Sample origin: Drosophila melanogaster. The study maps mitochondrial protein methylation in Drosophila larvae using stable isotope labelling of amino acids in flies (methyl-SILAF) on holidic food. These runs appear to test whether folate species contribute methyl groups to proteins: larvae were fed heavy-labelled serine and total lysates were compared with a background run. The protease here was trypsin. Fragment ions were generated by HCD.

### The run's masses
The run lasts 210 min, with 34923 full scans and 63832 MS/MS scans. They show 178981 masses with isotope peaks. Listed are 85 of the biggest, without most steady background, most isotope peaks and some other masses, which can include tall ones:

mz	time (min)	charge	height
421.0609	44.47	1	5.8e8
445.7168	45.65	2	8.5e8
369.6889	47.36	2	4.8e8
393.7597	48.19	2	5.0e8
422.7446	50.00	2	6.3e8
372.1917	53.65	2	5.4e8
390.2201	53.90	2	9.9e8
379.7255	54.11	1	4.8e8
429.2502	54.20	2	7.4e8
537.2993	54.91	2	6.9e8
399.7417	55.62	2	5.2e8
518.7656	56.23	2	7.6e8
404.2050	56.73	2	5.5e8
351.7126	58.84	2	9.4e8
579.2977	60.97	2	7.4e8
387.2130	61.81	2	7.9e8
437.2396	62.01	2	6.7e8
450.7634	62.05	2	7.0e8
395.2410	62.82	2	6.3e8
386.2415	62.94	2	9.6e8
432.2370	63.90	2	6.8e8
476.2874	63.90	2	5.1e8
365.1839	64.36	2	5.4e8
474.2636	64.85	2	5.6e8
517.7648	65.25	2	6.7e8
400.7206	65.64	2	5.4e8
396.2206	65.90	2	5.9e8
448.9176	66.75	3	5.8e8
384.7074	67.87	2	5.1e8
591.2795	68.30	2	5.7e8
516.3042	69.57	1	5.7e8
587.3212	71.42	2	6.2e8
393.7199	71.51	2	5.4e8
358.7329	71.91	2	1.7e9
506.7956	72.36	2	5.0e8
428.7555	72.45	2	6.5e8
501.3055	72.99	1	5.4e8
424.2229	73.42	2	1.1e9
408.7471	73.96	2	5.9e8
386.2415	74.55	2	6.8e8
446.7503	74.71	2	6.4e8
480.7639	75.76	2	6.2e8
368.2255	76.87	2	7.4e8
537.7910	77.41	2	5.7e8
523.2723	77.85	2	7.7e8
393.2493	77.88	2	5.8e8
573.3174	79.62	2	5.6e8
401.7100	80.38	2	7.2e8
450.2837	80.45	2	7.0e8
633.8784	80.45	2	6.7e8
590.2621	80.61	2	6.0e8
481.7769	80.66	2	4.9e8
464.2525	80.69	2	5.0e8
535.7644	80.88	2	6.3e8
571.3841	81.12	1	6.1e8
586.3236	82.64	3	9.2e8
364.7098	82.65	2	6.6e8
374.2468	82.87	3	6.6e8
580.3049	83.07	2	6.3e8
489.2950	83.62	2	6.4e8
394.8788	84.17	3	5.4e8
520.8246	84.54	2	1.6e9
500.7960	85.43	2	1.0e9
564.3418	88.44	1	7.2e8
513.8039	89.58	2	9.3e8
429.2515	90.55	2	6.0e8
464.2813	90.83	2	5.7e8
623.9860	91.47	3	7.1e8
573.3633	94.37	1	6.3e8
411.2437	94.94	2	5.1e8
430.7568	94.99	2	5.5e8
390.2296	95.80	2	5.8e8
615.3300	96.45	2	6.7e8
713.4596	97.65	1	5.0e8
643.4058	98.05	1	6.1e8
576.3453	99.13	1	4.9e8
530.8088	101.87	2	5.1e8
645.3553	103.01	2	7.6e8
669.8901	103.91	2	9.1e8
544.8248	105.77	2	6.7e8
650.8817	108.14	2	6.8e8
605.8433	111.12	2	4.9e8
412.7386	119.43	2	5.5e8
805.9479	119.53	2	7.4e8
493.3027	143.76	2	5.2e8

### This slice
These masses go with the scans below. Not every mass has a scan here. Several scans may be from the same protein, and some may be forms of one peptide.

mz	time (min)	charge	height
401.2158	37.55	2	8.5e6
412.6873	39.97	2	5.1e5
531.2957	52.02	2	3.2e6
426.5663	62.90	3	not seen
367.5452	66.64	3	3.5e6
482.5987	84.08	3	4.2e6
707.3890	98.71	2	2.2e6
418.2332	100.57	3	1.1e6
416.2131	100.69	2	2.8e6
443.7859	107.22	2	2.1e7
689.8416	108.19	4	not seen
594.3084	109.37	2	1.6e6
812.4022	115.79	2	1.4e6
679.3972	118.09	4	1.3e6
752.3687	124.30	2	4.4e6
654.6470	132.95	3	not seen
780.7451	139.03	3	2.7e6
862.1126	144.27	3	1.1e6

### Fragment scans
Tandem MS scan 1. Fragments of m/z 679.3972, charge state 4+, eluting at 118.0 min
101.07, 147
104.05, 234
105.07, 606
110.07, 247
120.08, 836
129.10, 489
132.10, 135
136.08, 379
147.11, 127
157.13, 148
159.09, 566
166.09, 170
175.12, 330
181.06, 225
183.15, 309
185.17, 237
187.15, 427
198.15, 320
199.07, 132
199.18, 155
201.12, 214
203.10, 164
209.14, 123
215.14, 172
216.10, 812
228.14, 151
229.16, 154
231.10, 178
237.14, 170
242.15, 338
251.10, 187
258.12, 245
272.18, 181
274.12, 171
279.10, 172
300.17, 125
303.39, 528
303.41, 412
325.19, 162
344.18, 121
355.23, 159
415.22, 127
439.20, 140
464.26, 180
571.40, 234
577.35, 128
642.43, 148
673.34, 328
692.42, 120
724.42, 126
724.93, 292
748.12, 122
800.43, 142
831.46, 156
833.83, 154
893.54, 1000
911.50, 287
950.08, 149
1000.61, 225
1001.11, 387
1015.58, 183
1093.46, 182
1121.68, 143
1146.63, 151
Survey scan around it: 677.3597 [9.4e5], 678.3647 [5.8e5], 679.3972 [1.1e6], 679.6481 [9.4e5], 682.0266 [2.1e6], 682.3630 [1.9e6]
Fragment ions:
y1 +R 175.12
y5 571.40
y13++ 724.42
y16++ +PLK 893.54
y17++ +L 950.08
y18++ +T 1000.61
b2 +SQ 216.10
b2-NH3 199.07
SDIV internal 415.22
imm. Q 101.07
imm. W 159.09
y13++ 13C 724.93
y18++ 13C 1001.11
Interpretation: SQWALQTLPLKPQRPVPSDIVIAR at M+1
Certainty: 0.90

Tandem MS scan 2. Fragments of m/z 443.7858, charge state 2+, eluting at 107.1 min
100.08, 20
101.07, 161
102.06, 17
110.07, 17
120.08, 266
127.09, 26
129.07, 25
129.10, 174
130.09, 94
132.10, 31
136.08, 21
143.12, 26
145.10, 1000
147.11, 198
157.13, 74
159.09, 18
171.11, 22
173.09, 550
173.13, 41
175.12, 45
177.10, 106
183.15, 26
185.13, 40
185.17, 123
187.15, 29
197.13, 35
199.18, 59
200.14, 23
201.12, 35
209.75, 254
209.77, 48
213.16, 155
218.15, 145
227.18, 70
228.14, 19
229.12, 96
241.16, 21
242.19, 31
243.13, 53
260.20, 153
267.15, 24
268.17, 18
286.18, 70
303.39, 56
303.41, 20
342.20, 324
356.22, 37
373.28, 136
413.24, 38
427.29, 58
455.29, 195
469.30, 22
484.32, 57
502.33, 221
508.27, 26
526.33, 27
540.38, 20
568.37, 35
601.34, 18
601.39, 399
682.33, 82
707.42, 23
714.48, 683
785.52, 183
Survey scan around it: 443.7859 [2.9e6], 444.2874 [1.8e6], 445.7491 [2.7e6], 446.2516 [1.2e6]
Fragment ions:
y1 +K 147.11
y2 +L 260.20
y3 +L 373.28
y6 +EVL 714.48
y7 +A 785.52
b2 +TA 173.09
y1-H2O 129.10
y1-NH3 130.09
y2-H2O 242.19
a2 145.10
VL-CO internal 185.17
LL-CO internal 199.18
EV-CO internal 201.12
VL internal 213.16
LL internal 227.18
EV internal 229.12
EVL internal 342.20
AEVL internal 413.24
EVLL internal 455.29
imm. E 102.06
Interpretation: TAEVLLLK
Certainty: 0.95

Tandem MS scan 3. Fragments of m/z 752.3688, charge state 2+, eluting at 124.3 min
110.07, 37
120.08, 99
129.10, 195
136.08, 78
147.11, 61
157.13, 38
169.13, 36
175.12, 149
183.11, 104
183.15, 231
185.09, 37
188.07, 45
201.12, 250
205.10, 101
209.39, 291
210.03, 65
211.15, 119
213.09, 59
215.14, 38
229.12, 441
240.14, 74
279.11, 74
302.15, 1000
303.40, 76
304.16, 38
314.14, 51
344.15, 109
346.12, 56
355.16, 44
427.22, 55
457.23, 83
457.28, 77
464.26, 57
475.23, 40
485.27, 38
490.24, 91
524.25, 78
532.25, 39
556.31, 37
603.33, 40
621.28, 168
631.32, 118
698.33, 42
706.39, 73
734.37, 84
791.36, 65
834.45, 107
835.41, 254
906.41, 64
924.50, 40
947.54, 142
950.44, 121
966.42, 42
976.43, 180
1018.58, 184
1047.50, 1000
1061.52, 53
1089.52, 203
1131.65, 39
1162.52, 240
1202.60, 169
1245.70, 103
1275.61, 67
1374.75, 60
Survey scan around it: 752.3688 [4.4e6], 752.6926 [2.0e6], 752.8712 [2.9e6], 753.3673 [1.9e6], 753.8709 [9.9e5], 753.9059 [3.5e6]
Fragment ions:
y1 +R 175.12
y2 +E 304.16
y3 +W 490.24
y4 +M 621.28
y5 +I 734.37
y6 +T 835.41
y7 +D 950.44
y8 +P 1047.50
y8++ 524.25
y9 +D 1162.52
y10 +I 1275.61
b2 +LD 229.12
b4 +ID 457.23
a2 201.12
PDT internal 314.14
DID internal 344.15
PDTI internal 427.22
Interpretation: LDIDPDTIMWER
Certainty: 0.90

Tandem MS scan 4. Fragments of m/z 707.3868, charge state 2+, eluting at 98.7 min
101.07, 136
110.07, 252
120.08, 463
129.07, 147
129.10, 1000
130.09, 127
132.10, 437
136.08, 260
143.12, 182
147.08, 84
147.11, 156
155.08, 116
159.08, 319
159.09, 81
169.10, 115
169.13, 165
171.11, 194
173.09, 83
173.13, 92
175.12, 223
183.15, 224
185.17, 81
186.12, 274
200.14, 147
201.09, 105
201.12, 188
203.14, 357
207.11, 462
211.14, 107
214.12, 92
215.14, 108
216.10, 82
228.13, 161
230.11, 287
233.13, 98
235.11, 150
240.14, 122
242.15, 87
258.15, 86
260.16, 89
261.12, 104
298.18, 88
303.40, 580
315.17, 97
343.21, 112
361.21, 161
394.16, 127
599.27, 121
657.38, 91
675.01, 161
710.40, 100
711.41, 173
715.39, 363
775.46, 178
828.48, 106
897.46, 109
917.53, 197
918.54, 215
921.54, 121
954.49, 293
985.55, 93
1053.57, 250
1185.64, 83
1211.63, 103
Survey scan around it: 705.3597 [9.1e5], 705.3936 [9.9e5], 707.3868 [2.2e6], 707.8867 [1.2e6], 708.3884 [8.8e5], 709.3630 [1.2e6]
Fragment ions:
y1 +L 132.10
y2 +A 203.14
y3 +G 260.16
y4 +T 361.21
b2 +GK 186.12
b10 954.49
b11 +V 1053.57
b13 +TG 1211.63
y3-H2O 242.15
b2-NH3 169.10
Interpretation: GKPVTADDLGVTGAL
Certainty: 0.99

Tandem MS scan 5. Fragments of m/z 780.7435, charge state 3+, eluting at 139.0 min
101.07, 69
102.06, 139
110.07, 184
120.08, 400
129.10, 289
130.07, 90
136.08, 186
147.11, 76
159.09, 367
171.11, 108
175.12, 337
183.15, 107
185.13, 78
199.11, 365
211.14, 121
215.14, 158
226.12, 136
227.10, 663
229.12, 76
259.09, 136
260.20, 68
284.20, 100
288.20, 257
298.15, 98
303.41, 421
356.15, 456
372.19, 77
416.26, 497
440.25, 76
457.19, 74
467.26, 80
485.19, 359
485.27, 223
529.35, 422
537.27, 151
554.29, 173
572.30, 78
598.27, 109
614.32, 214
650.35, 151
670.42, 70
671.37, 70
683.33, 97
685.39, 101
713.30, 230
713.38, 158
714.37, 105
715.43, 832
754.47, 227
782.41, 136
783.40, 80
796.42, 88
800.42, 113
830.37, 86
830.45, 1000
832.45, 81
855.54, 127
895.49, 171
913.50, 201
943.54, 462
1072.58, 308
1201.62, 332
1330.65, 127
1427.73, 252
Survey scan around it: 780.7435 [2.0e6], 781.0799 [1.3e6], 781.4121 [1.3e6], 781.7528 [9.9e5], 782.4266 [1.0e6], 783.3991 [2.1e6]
Fragment ions:
y1 +R 175.12
y2 +L 288.20
y3 +Q 416.26
y4 +I 529.35
y5 +W 715.43
y6 +D 830.45
y7 +L 943.54
y8 +E 1072.58
y9 +E 1201.62
y11 +PE 1427.73
y11++ 714.37
b3 +(ac)-SNK 372.19
b4 +I 485.27
b5 +E 614.32
b6 +V 713.38
b7 +S 800.42
b8 +L 913.50
b4-H2O 467.26
b7-H2O 782.41
b8-H2O 895.49
a1 102.06
a6 685.39
LP-CO internal 183.15
PE-CO internal 199.11
LP internal 211.14
PE internal 227.10
EV internal 229.12
EE internal 259.09
PEE internal 356.15
PEEE internal 485.19
PEEEL internal 598.27
PEEELD internal 713.30
imm. Q 101.07
imm. W 159.09
Interpretation: (ac)-SNKIEVSLPEEELDWIQLR
Certainty: 0.98

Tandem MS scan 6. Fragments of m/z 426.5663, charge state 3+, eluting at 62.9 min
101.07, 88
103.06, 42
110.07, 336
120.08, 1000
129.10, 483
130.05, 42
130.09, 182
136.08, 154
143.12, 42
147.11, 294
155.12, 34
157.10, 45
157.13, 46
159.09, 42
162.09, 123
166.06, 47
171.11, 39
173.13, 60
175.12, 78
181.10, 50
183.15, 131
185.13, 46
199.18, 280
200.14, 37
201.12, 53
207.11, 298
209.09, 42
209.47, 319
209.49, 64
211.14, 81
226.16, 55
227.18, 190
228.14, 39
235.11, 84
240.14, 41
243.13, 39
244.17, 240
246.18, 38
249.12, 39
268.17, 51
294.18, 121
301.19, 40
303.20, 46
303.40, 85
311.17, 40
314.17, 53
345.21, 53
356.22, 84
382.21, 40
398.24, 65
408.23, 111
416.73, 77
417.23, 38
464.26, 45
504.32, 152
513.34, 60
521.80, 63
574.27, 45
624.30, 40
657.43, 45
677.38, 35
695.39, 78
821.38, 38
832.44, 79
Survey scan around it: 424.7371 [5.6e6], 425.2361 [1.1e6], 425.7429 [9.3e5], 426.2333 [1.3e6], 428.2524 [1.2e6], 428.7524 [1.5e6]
Fragment ions:
y1 +K 147.11
y2 +P 244.17
y3 +T 345.21
y6 +NVH 695.39
y7 +H 832.44
y7++ 416.73
y9++ +PL 521.80
b2 +FS 235.11
y1-H2O 129.10
y1-NH3 130.09
y2-H2O 226.16
y4-H2O 464.26
y6-H2O 677.38
a2 207.11
PL-CO internal 183.15
PL internal 211.14
imm. H 110.07
imm. F 120.08
Interpretation: FSPLHNVHTPK at M+1
Certainty: 0.99

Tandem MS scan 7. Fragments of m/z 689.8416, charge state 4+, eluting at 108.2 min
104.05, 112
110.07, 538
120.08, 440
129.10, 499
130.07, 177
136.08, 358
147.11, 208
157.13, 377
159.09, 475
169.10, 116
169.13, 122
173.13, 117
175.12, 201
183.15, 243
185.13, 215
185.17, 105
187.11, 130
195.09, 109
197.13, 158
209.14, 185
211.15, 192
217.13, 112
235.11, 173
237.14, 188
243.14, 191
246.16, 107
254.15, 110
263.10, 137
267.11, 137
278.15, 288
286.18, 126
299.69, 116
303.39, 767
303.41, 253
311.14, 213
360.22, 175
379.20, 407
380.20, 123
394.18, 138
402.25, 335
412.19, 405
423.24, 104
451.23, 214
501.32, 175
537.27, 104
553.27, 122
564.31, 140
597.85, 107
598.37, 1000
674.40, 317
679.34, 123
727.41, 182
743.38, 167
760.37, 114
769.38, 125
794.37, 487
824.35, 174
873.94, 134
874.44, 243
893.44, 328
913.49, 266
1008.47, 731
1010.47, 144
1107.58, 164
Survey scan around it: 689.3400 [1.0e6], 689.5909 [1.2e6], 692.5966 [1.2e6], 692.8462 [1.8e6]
Fragment ions:
y1 +R 175.12
y2 +A 246.16
y4 +GV 402.25
y5 +V 501.32
y6 +P 598.37
y6++ 299.69
y7 +E 727.41
y8 +W 913.49
y10 +GH 1107.58
y15++ 873.94
b2 +AI 185.13
b4 +EH 451.23
b5 +I 564.31
b6 +D 679.34
b7 +D 794.37
b8 +V 893.44
b9 +D 1008.47
b10++ +P 553.27
a2 157.13
a3 286.18
a4 423.24
PV-CO internal 169.13
PL-CO internal 183.15
HG internal 195.09
PV internal 197.13
PL internal 211.15
IE internal 243.14
PVG internal 254.15
EH internal 267.11
IEH internal 380.20
imm. H 110.07
imm. Y 136.08
imm. W 159.09
y15++ 13C 874.44
Interpretation: AIEHIDDVDPLEYHGHWEPVGVAR at M+2
Certainty: 0.99

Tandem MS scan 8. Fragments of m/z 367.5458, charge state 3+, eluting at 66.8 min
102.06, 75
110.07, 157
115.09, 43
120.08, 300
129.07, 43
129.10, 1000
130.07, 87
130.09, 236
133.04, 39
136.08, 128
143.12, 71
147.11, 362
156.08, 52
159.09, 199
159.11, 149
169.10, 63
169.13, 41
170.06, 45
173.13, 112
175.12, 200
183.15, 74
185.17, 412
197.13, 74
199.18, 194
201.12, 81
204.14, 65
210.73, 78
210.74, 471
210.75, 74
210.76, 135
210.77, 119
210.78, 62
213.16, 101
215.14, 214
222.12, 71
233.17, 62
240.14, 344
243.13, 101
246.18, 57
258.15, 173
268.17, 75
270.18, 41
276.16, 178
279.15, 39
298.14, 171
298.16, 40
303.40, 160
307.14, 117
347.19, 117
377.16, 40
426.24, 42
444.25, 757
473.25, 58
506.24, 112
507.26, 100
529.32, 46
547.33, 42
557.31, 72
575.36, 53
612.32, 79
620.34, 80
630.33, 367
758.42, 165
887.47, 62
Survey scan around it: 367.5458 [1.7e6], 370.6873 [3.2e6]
Fragment ions:
y1 +K 147.11
y2 +E 276.16
y3 +A 347.19
y4 +P 444.25
y5 +W 630.33
y6 +K 758.42
y7 +E 887.47
b2 +VL 213.16
y1-H2O 129.10
y1-NH3 130.09
y2-H2O 258.15
y4-H2O 426.24
y5-H2O 612.32
a2 185.17
PAE internal 298.14
LEKW internal 557.31
imm. E 102.06
imm. W 159.09
Interpretation: VLEKWPAEK at M+1
Certainty: 0.99

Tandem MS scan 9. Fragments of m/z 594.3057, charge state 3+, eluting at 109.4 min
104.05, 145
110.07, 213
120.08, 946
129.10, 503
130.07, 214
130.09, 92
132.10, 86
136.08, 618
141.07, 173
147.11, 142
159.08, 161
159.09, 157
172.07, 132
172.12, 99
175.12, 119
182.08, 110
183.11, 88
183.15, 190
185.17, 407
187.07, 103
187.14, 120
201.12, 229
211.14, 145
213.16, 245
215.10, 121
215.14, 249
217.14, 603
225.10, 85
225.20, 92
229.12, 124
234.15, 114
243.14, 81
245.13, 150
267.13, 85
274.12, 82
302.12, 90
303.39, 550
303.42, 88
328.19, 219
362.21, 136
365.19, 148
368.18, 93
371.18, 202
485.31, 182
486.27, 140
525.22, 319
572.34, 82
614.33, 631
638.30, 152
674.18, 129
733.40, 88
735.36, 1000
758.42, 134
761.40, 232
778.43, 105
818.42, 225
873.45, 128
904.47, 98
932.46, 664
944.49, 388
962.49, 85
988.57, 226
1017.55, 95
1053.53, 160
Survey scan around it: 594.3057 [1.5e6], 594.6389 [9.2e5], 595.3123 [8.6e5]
Fragment ions:
y1 +K 147.11
y2 +S 234.15
y3 +M 365.19
y4 +C(cam) 525.22
y5 +I 638.30
y6 +P 735.36
y6++ 368.18
y8 +NL 962.49
b4 486.27
b6 +AG 614.33
b7 +F 761.40
b8 +G 818.42
b9 +N 932.46
y1-H2O 129.10
y1-NH3 130.09
a7 733.40
a9 904.47
PIC(cam) internal 371.18
imm. M 104.05
imm. F 120.08
Interpretation: RLTDAGFGNLPIC(cam)MSK at M+1
Certainty: 0.99

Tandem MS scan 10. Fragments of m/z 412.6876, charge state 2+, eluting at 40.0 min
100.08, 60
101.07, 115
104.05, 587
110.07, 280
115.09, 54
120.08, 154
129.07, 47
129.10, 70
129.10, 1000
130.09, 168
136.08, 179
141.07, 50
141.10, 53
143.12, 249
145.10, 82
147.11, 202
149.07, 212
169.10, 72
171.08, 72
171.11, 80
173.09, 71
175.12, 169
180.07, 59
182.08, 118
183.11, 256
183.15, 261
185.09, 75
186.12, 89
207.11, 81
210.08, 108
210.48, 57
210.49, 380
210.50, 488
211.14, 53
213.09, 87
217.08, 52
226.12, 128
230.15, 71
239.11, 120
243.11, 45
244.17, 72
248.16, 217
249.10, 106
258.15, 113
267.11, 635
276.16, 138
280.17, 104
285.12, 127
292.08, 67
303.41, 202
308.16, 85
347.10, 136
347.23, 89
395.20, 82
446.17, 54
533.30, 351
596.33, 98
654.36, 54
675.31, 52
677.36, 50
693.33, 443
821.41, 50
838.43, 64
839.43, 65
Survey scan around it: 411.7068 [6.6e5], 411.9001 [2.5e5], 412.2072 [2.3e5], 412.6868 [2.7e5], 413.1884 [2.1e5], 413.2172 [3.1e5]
Fragment ions:
y1 +K 147.11
y2 +T 248.16
y3 +V 347.23
y5 +GE 533.30
y6 +C(cam) 693.33
b2 +MC(cam) 292.08
y1-H2O 129.10
y1-NH3 130.09
y2-H2O 230.15
y5-H2O++ 258.15
y6-H2O 675.31
C(cam)GE internal 347.10
C(cam)GEV internal 446.17
imm. M 104.05
Interpretation: MC(cam)GEVTK
Certainty: 0.98

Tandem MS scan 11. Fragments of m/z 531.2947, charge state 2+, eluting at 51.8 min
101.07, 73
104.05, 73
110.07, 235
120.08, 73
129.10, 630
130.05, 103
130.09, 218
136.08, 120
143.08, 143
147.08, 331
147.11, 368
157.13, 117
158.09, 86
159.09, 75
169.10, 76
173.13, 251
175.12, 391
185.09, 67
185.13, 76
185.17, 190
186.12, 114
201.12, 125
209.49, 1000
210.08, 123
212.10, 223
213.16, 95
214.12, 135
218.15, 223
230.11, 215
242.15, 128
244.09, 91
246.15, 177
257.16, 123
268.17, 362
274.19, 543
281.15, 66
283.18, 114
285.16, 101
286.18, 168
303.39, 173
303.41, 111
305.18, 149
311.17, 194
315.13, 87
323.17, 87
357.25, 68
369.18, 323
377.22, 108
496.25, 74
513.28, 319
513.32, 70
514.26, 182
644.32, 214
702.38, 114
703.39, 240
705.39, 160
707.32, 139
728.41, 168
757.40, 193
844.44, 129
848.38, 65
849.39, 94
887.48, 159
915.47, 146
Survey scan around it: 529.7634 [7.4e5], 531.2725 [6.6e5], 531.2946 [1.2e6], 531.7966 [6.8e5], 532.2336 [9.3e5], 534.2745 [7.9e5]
Fragment ions:
y1 +K 147.11
y2 +A 218.15
y3 +S 305.18
b6 644.32
b7 +L 757.40
b8 +S 844.44
b9 +A 915.47
y1-H2O 129.10
y1-NH3 130.09
y2-NH3 201.12
a9 887.48
imm. M 104.05
Interpretation: RAMPSTLSAK
Certainty: 0.99

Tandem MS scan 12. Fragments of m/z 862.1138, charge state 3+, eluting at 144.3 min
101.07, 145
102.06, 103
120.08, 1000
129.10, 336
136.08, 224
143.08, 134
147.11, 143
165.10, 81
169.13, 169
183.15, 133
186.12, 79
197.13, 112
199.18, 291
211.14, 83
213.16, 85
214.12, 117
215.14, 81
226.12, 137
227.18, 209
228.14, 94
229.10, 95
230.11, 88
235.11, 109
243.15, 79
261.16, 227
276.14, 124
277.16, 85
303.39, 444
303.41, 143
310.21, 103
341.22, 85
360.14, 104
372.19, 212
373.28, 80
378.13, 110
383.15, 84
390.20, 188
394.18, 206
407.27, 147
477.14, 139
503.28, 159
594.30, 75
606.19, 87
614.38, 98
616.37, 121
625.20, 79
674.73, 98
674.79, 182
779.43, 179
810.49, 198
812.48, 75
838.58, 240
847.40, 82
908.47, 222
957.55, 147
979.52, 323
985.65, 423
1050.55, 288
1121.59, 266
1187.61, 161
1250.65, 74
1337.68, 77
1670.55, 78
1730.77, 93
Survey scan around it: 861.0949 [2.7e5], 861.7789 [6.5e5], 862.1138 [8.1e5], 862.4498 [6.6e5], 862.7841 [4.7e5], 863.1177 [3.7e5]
Fragment ions:
y1 +K 147.11
y2 +N 261.16
y3 +E 390.20
y4 +I 503.28
y5 +L 616.37
y6 +Y 779.43
y7 +E 908.47
y8 +A 979.52
y9 +A 1050.55
y10 +A 1121.59
b2 +LL 227.18
b3 +N 341.22
b7 810.49
b8 +F 957.55
b10 +DD 1187.61
b10++ 594.30
y1-H2O 129.10
y2-H2O 243.15
y3-H2O 372.19
a2 199.18
AA internal 143.08
NV-CO internal 186.12
NV internal 214.12
LN internal 228.14
FQ internal 276.14
YL internal 277.16
FDD internal 378.13
imm. Q 101.07
imm. E 102.06
imm. F 120.08
imm. Y 136.08
Interpretation: LLNKQNVFDDFQAAAEYLIENK at M+1
Certainty: 0.98

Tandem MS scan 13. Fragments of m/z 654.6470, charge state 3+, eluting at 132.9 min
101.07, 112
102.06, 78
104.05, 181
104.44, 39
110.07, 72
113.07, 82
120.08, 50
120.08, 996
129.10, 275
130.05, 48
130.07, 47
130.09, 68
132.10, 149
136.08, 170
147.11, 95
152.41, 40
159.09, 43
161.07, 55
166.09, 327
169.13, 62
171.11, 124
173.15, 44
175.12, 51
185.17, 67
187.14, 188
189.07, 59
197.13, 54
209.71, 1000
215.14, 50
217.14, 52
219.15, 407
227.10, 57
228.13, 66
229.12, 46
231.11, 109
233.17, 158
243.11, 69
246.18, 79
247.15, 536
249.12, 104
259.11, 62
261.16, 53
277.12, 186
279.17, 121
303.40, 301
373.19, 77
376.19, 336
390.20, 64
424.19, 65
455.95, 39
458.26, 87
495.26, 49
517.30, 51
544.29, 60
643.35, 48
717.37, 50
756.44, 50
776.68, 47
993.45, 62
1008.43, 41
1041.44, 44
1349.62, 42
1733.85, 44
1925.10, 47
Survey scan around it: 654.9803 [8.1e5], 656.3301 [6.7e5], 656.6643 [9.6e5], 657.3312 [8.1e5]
Fragment ions: no ion series assigned
Interpretation: unidentified

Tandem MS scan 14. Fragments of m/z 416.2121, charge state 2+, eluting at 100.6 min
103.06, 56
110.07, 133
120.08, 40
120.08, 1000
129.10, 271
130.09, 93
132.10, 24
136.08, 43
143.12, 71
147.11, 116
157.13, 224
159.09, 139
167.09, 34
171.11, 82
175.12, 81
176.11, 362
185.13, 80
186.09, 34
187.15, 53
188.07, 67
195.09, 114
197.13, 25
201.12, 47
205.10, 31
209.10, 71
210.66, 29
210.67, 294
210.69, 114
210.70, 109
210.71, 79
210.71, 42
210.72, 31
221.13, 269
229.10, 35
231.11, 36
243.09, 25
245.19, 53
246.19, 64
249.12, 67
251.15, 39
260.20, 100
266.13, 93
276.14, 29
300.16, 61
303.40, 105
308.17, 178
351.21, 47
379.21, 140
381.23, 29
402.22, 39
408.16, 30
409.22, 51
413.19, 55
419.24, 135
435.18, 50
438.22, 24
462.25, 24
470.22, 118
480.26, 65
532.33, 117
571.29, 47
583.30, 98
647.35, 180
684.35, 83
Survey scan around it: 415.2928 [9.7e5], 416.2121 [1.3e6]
Fragment ions:
y1 +W 205.10
y2 +A 276.14
y3 +H 413.19
y4 +G 470.22
y5 +I 583.30
y6 +T 684.35
b2 +FT 249.12
b2-H2O 231.11
a2 221.13
GHA internal 266.13
IGH internal 308.17
IGHA internal 379.21
TIGH internal 409.22
imm. H 110.07
imm. F 120.08
imm. W 159.09
Interpretation: FTIGHAW
Certainty: 0.95

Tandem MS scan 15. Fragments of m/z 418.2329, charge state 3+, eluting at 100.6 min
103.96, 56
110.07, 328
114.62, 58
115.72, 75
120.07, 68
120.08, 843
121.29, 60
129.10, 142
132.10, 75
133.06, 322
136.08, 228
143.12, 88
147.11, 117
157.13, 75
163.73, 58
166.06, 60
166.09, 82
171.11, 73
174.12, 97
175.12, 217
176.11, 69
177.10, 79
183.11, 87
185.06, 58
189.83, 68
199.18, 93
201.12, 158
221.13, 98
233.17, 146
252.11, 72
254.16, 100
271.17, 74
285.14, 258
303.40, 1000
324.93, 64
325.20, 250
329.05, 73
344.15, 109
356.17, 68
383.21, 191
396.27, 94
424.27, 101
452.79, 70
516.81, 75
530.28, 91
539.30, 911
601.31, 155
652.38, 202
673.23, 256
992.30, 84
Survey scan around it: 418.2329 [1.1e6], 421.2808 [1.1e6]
Fragment ions:
y1 +L 132.10
y3 +HN 383.21
y4 +F 530.28
y5 +A 601.31
b2 +RP 254.16
b3 +A 325.20
b4 +V 424.27
b5 +D 539.30
b6 +L 652.38
a4 396.27
AFH internal 356.17
imm. H 110.07
imm. F 120.08
Interpretation: RPAVDLAFHNL
Certainty: 0.99

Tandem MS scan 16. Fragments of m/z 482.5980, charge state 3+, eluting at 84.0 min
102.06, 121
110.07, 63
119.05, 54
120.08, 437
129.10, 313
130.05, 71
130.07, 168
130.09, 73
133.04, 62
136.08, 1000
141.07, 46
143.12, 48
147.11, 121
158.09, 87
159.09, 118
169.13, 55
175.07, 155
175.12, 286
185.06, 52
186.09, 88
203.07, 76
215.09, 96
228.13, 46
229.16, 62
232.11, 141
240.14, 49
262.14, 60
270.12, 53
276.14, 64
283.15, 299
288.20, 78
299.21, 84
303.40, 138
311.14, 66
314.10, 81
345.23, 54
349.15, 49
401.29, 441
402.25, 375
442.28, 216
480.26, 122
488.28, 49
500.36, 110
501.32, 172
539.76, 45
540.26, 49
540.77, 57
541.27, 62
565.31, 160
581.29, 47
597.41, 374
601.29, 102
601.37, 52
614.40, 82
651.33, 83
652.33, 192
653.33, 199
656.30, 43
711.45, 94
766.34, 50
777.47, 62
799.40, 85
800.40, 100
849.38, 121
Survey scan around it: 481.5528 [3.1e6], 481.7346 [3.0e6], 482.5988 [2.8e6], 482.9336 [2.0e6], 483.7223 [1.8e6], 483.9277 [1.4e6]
Fragment ions:
y1 +R 175.12
y2 +L 288.20
y3 +L 401.29
y4 +V 500.36
y5 +P 597.41
y5++ 299.21
y6 +N 711.45
b2 +DS 203.07
b7 849.38
y1-NH3 158.09
b2-H2O 185.06
b3-H2O 314.10
a2 175.07
imm. E 102.06
imm. F 120.08
Interpretation: DSEFQKNPVLLR
Certainty: 0.99

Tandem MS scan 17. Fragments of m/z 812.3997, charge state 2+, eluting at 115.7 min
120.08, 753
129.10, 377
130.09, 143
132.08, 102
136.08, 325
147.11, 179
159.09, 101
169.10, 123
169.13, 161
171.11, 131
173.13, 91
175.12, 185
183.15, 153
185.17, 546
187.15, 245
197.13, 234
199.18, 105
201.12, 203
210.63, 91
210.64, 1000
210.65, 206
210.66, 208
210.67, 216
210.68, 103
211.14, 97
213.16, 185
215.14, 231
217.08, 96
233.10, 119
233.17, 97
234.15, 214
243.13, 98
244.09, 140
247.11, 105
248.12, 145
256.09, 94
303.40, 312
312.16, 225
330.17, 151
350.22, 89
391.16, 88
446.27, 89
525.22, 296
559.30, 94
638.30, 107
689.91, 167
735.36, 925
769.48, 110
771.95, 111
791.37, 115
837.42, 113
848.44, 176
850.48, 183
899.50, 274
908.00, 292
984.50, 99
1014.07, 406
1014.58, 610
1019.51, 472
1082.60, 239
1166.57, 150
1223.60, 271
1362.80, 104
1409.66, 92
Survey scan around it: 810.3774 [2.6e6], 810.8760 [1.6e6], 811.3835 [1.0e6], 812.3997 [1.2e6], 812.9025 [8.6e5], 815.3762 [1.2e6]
Fragment ions:
y1 +K 147.11
y2 +S 234.15
y4 +C(cam)M 525.22
y5 +I 638.30
y6 +P 735.36
y7 +L 848.44
y9 +GN 1019.51
y10 +F 1166.57
y11 +G 1223.60
y13 +DA 1409.66
b2 +LT 215.14
b3 +D 330.17
y1-H2O 129.10
y1-NH3 130.09
b2-H2O 197.13
b3-H2O 312.16
a2 187.15
DAG internal 244.09
DAGF internal 391.16
imm. F 120.08
Interpretation: LTDAGFGNLPIC(cam)MSK
Certainty: 0.99

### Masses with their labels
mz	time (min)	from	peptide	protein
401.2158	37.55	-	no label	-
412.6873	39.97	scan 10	MC(cam)GEVTK	pug
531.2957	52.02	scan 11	RAMPSTLSAK	Prolyl endopeptidase (Q9VKW5)
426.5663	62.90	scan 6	FSPLHNVHTPK at M+1	Prolyl endopeptidase (Q9VKW5)
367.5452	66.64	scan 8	VLEKWPAEK at M+1	pug
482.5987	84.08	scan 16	DSEFQKNPVLLR	Prolyl endopeptidase (Q9VKW5)
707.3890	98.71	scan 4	GKPVTADDLGVTGAL	pug
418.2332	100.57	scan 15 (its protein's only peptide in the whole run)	RPAVDLAFHNL	Uncharacterized protein, isoform A (Q8IPV3) (rests on one peptide)
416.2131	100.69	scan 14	FTIGHAW	Prolyl endopeptidase (Q9VKW5)
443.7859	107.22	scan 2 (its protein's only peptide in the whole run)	TAEVLLLK	LD35051p (Q9VMC3) (rests on one peptide)
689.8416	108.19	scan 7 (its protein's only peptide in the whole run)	AIEHIDDVDPLEYHGHWEPVGVAR at M+2	CAH3 (rests on one peptide)
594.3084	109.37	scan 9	RLTDAGFGNLPIC(cam)MSK at M+1	pug
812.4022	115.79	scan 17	LTDAGFGNLPIC(cam)MSK	pug
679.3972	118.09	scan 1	SQWALQTLPLKPQRPVPSDIVIAR at M+1	pug
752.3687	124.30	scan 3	LDIDPDTIMWER	pug
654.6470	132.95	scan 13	no label	-
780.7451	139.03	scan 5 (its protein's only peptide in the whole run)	(ac)-SNKIEVSLPEEELDWIQLR	RE16337p (Q9VXH4) (rests on one peptide)
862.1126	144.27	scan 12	LLNKQNVFDDFQAAAEYLIENK at M+1	Prolyl endopeptidase (Q9VKW5)

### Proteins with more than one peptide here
- Scans 1, 3, 4, 8, 9, 10 and 17: 7 peptides of C-1-tetrahydrofolate synthase, cytoplasmic (pug, O96553). These scans cover residues 11-19, 334-357, 554-565, 630-644, 884-899 and 936-942 of its 968 residues.
- Scans 6, 11, 12, 14 and 16: 5 peptides of Prolyl endopeptidase (Dmel\CG5355, Q9VKW5). These scans cover residues 38-47, 565-586, 634-640, 659-669 and 707-718 of its 756 residues.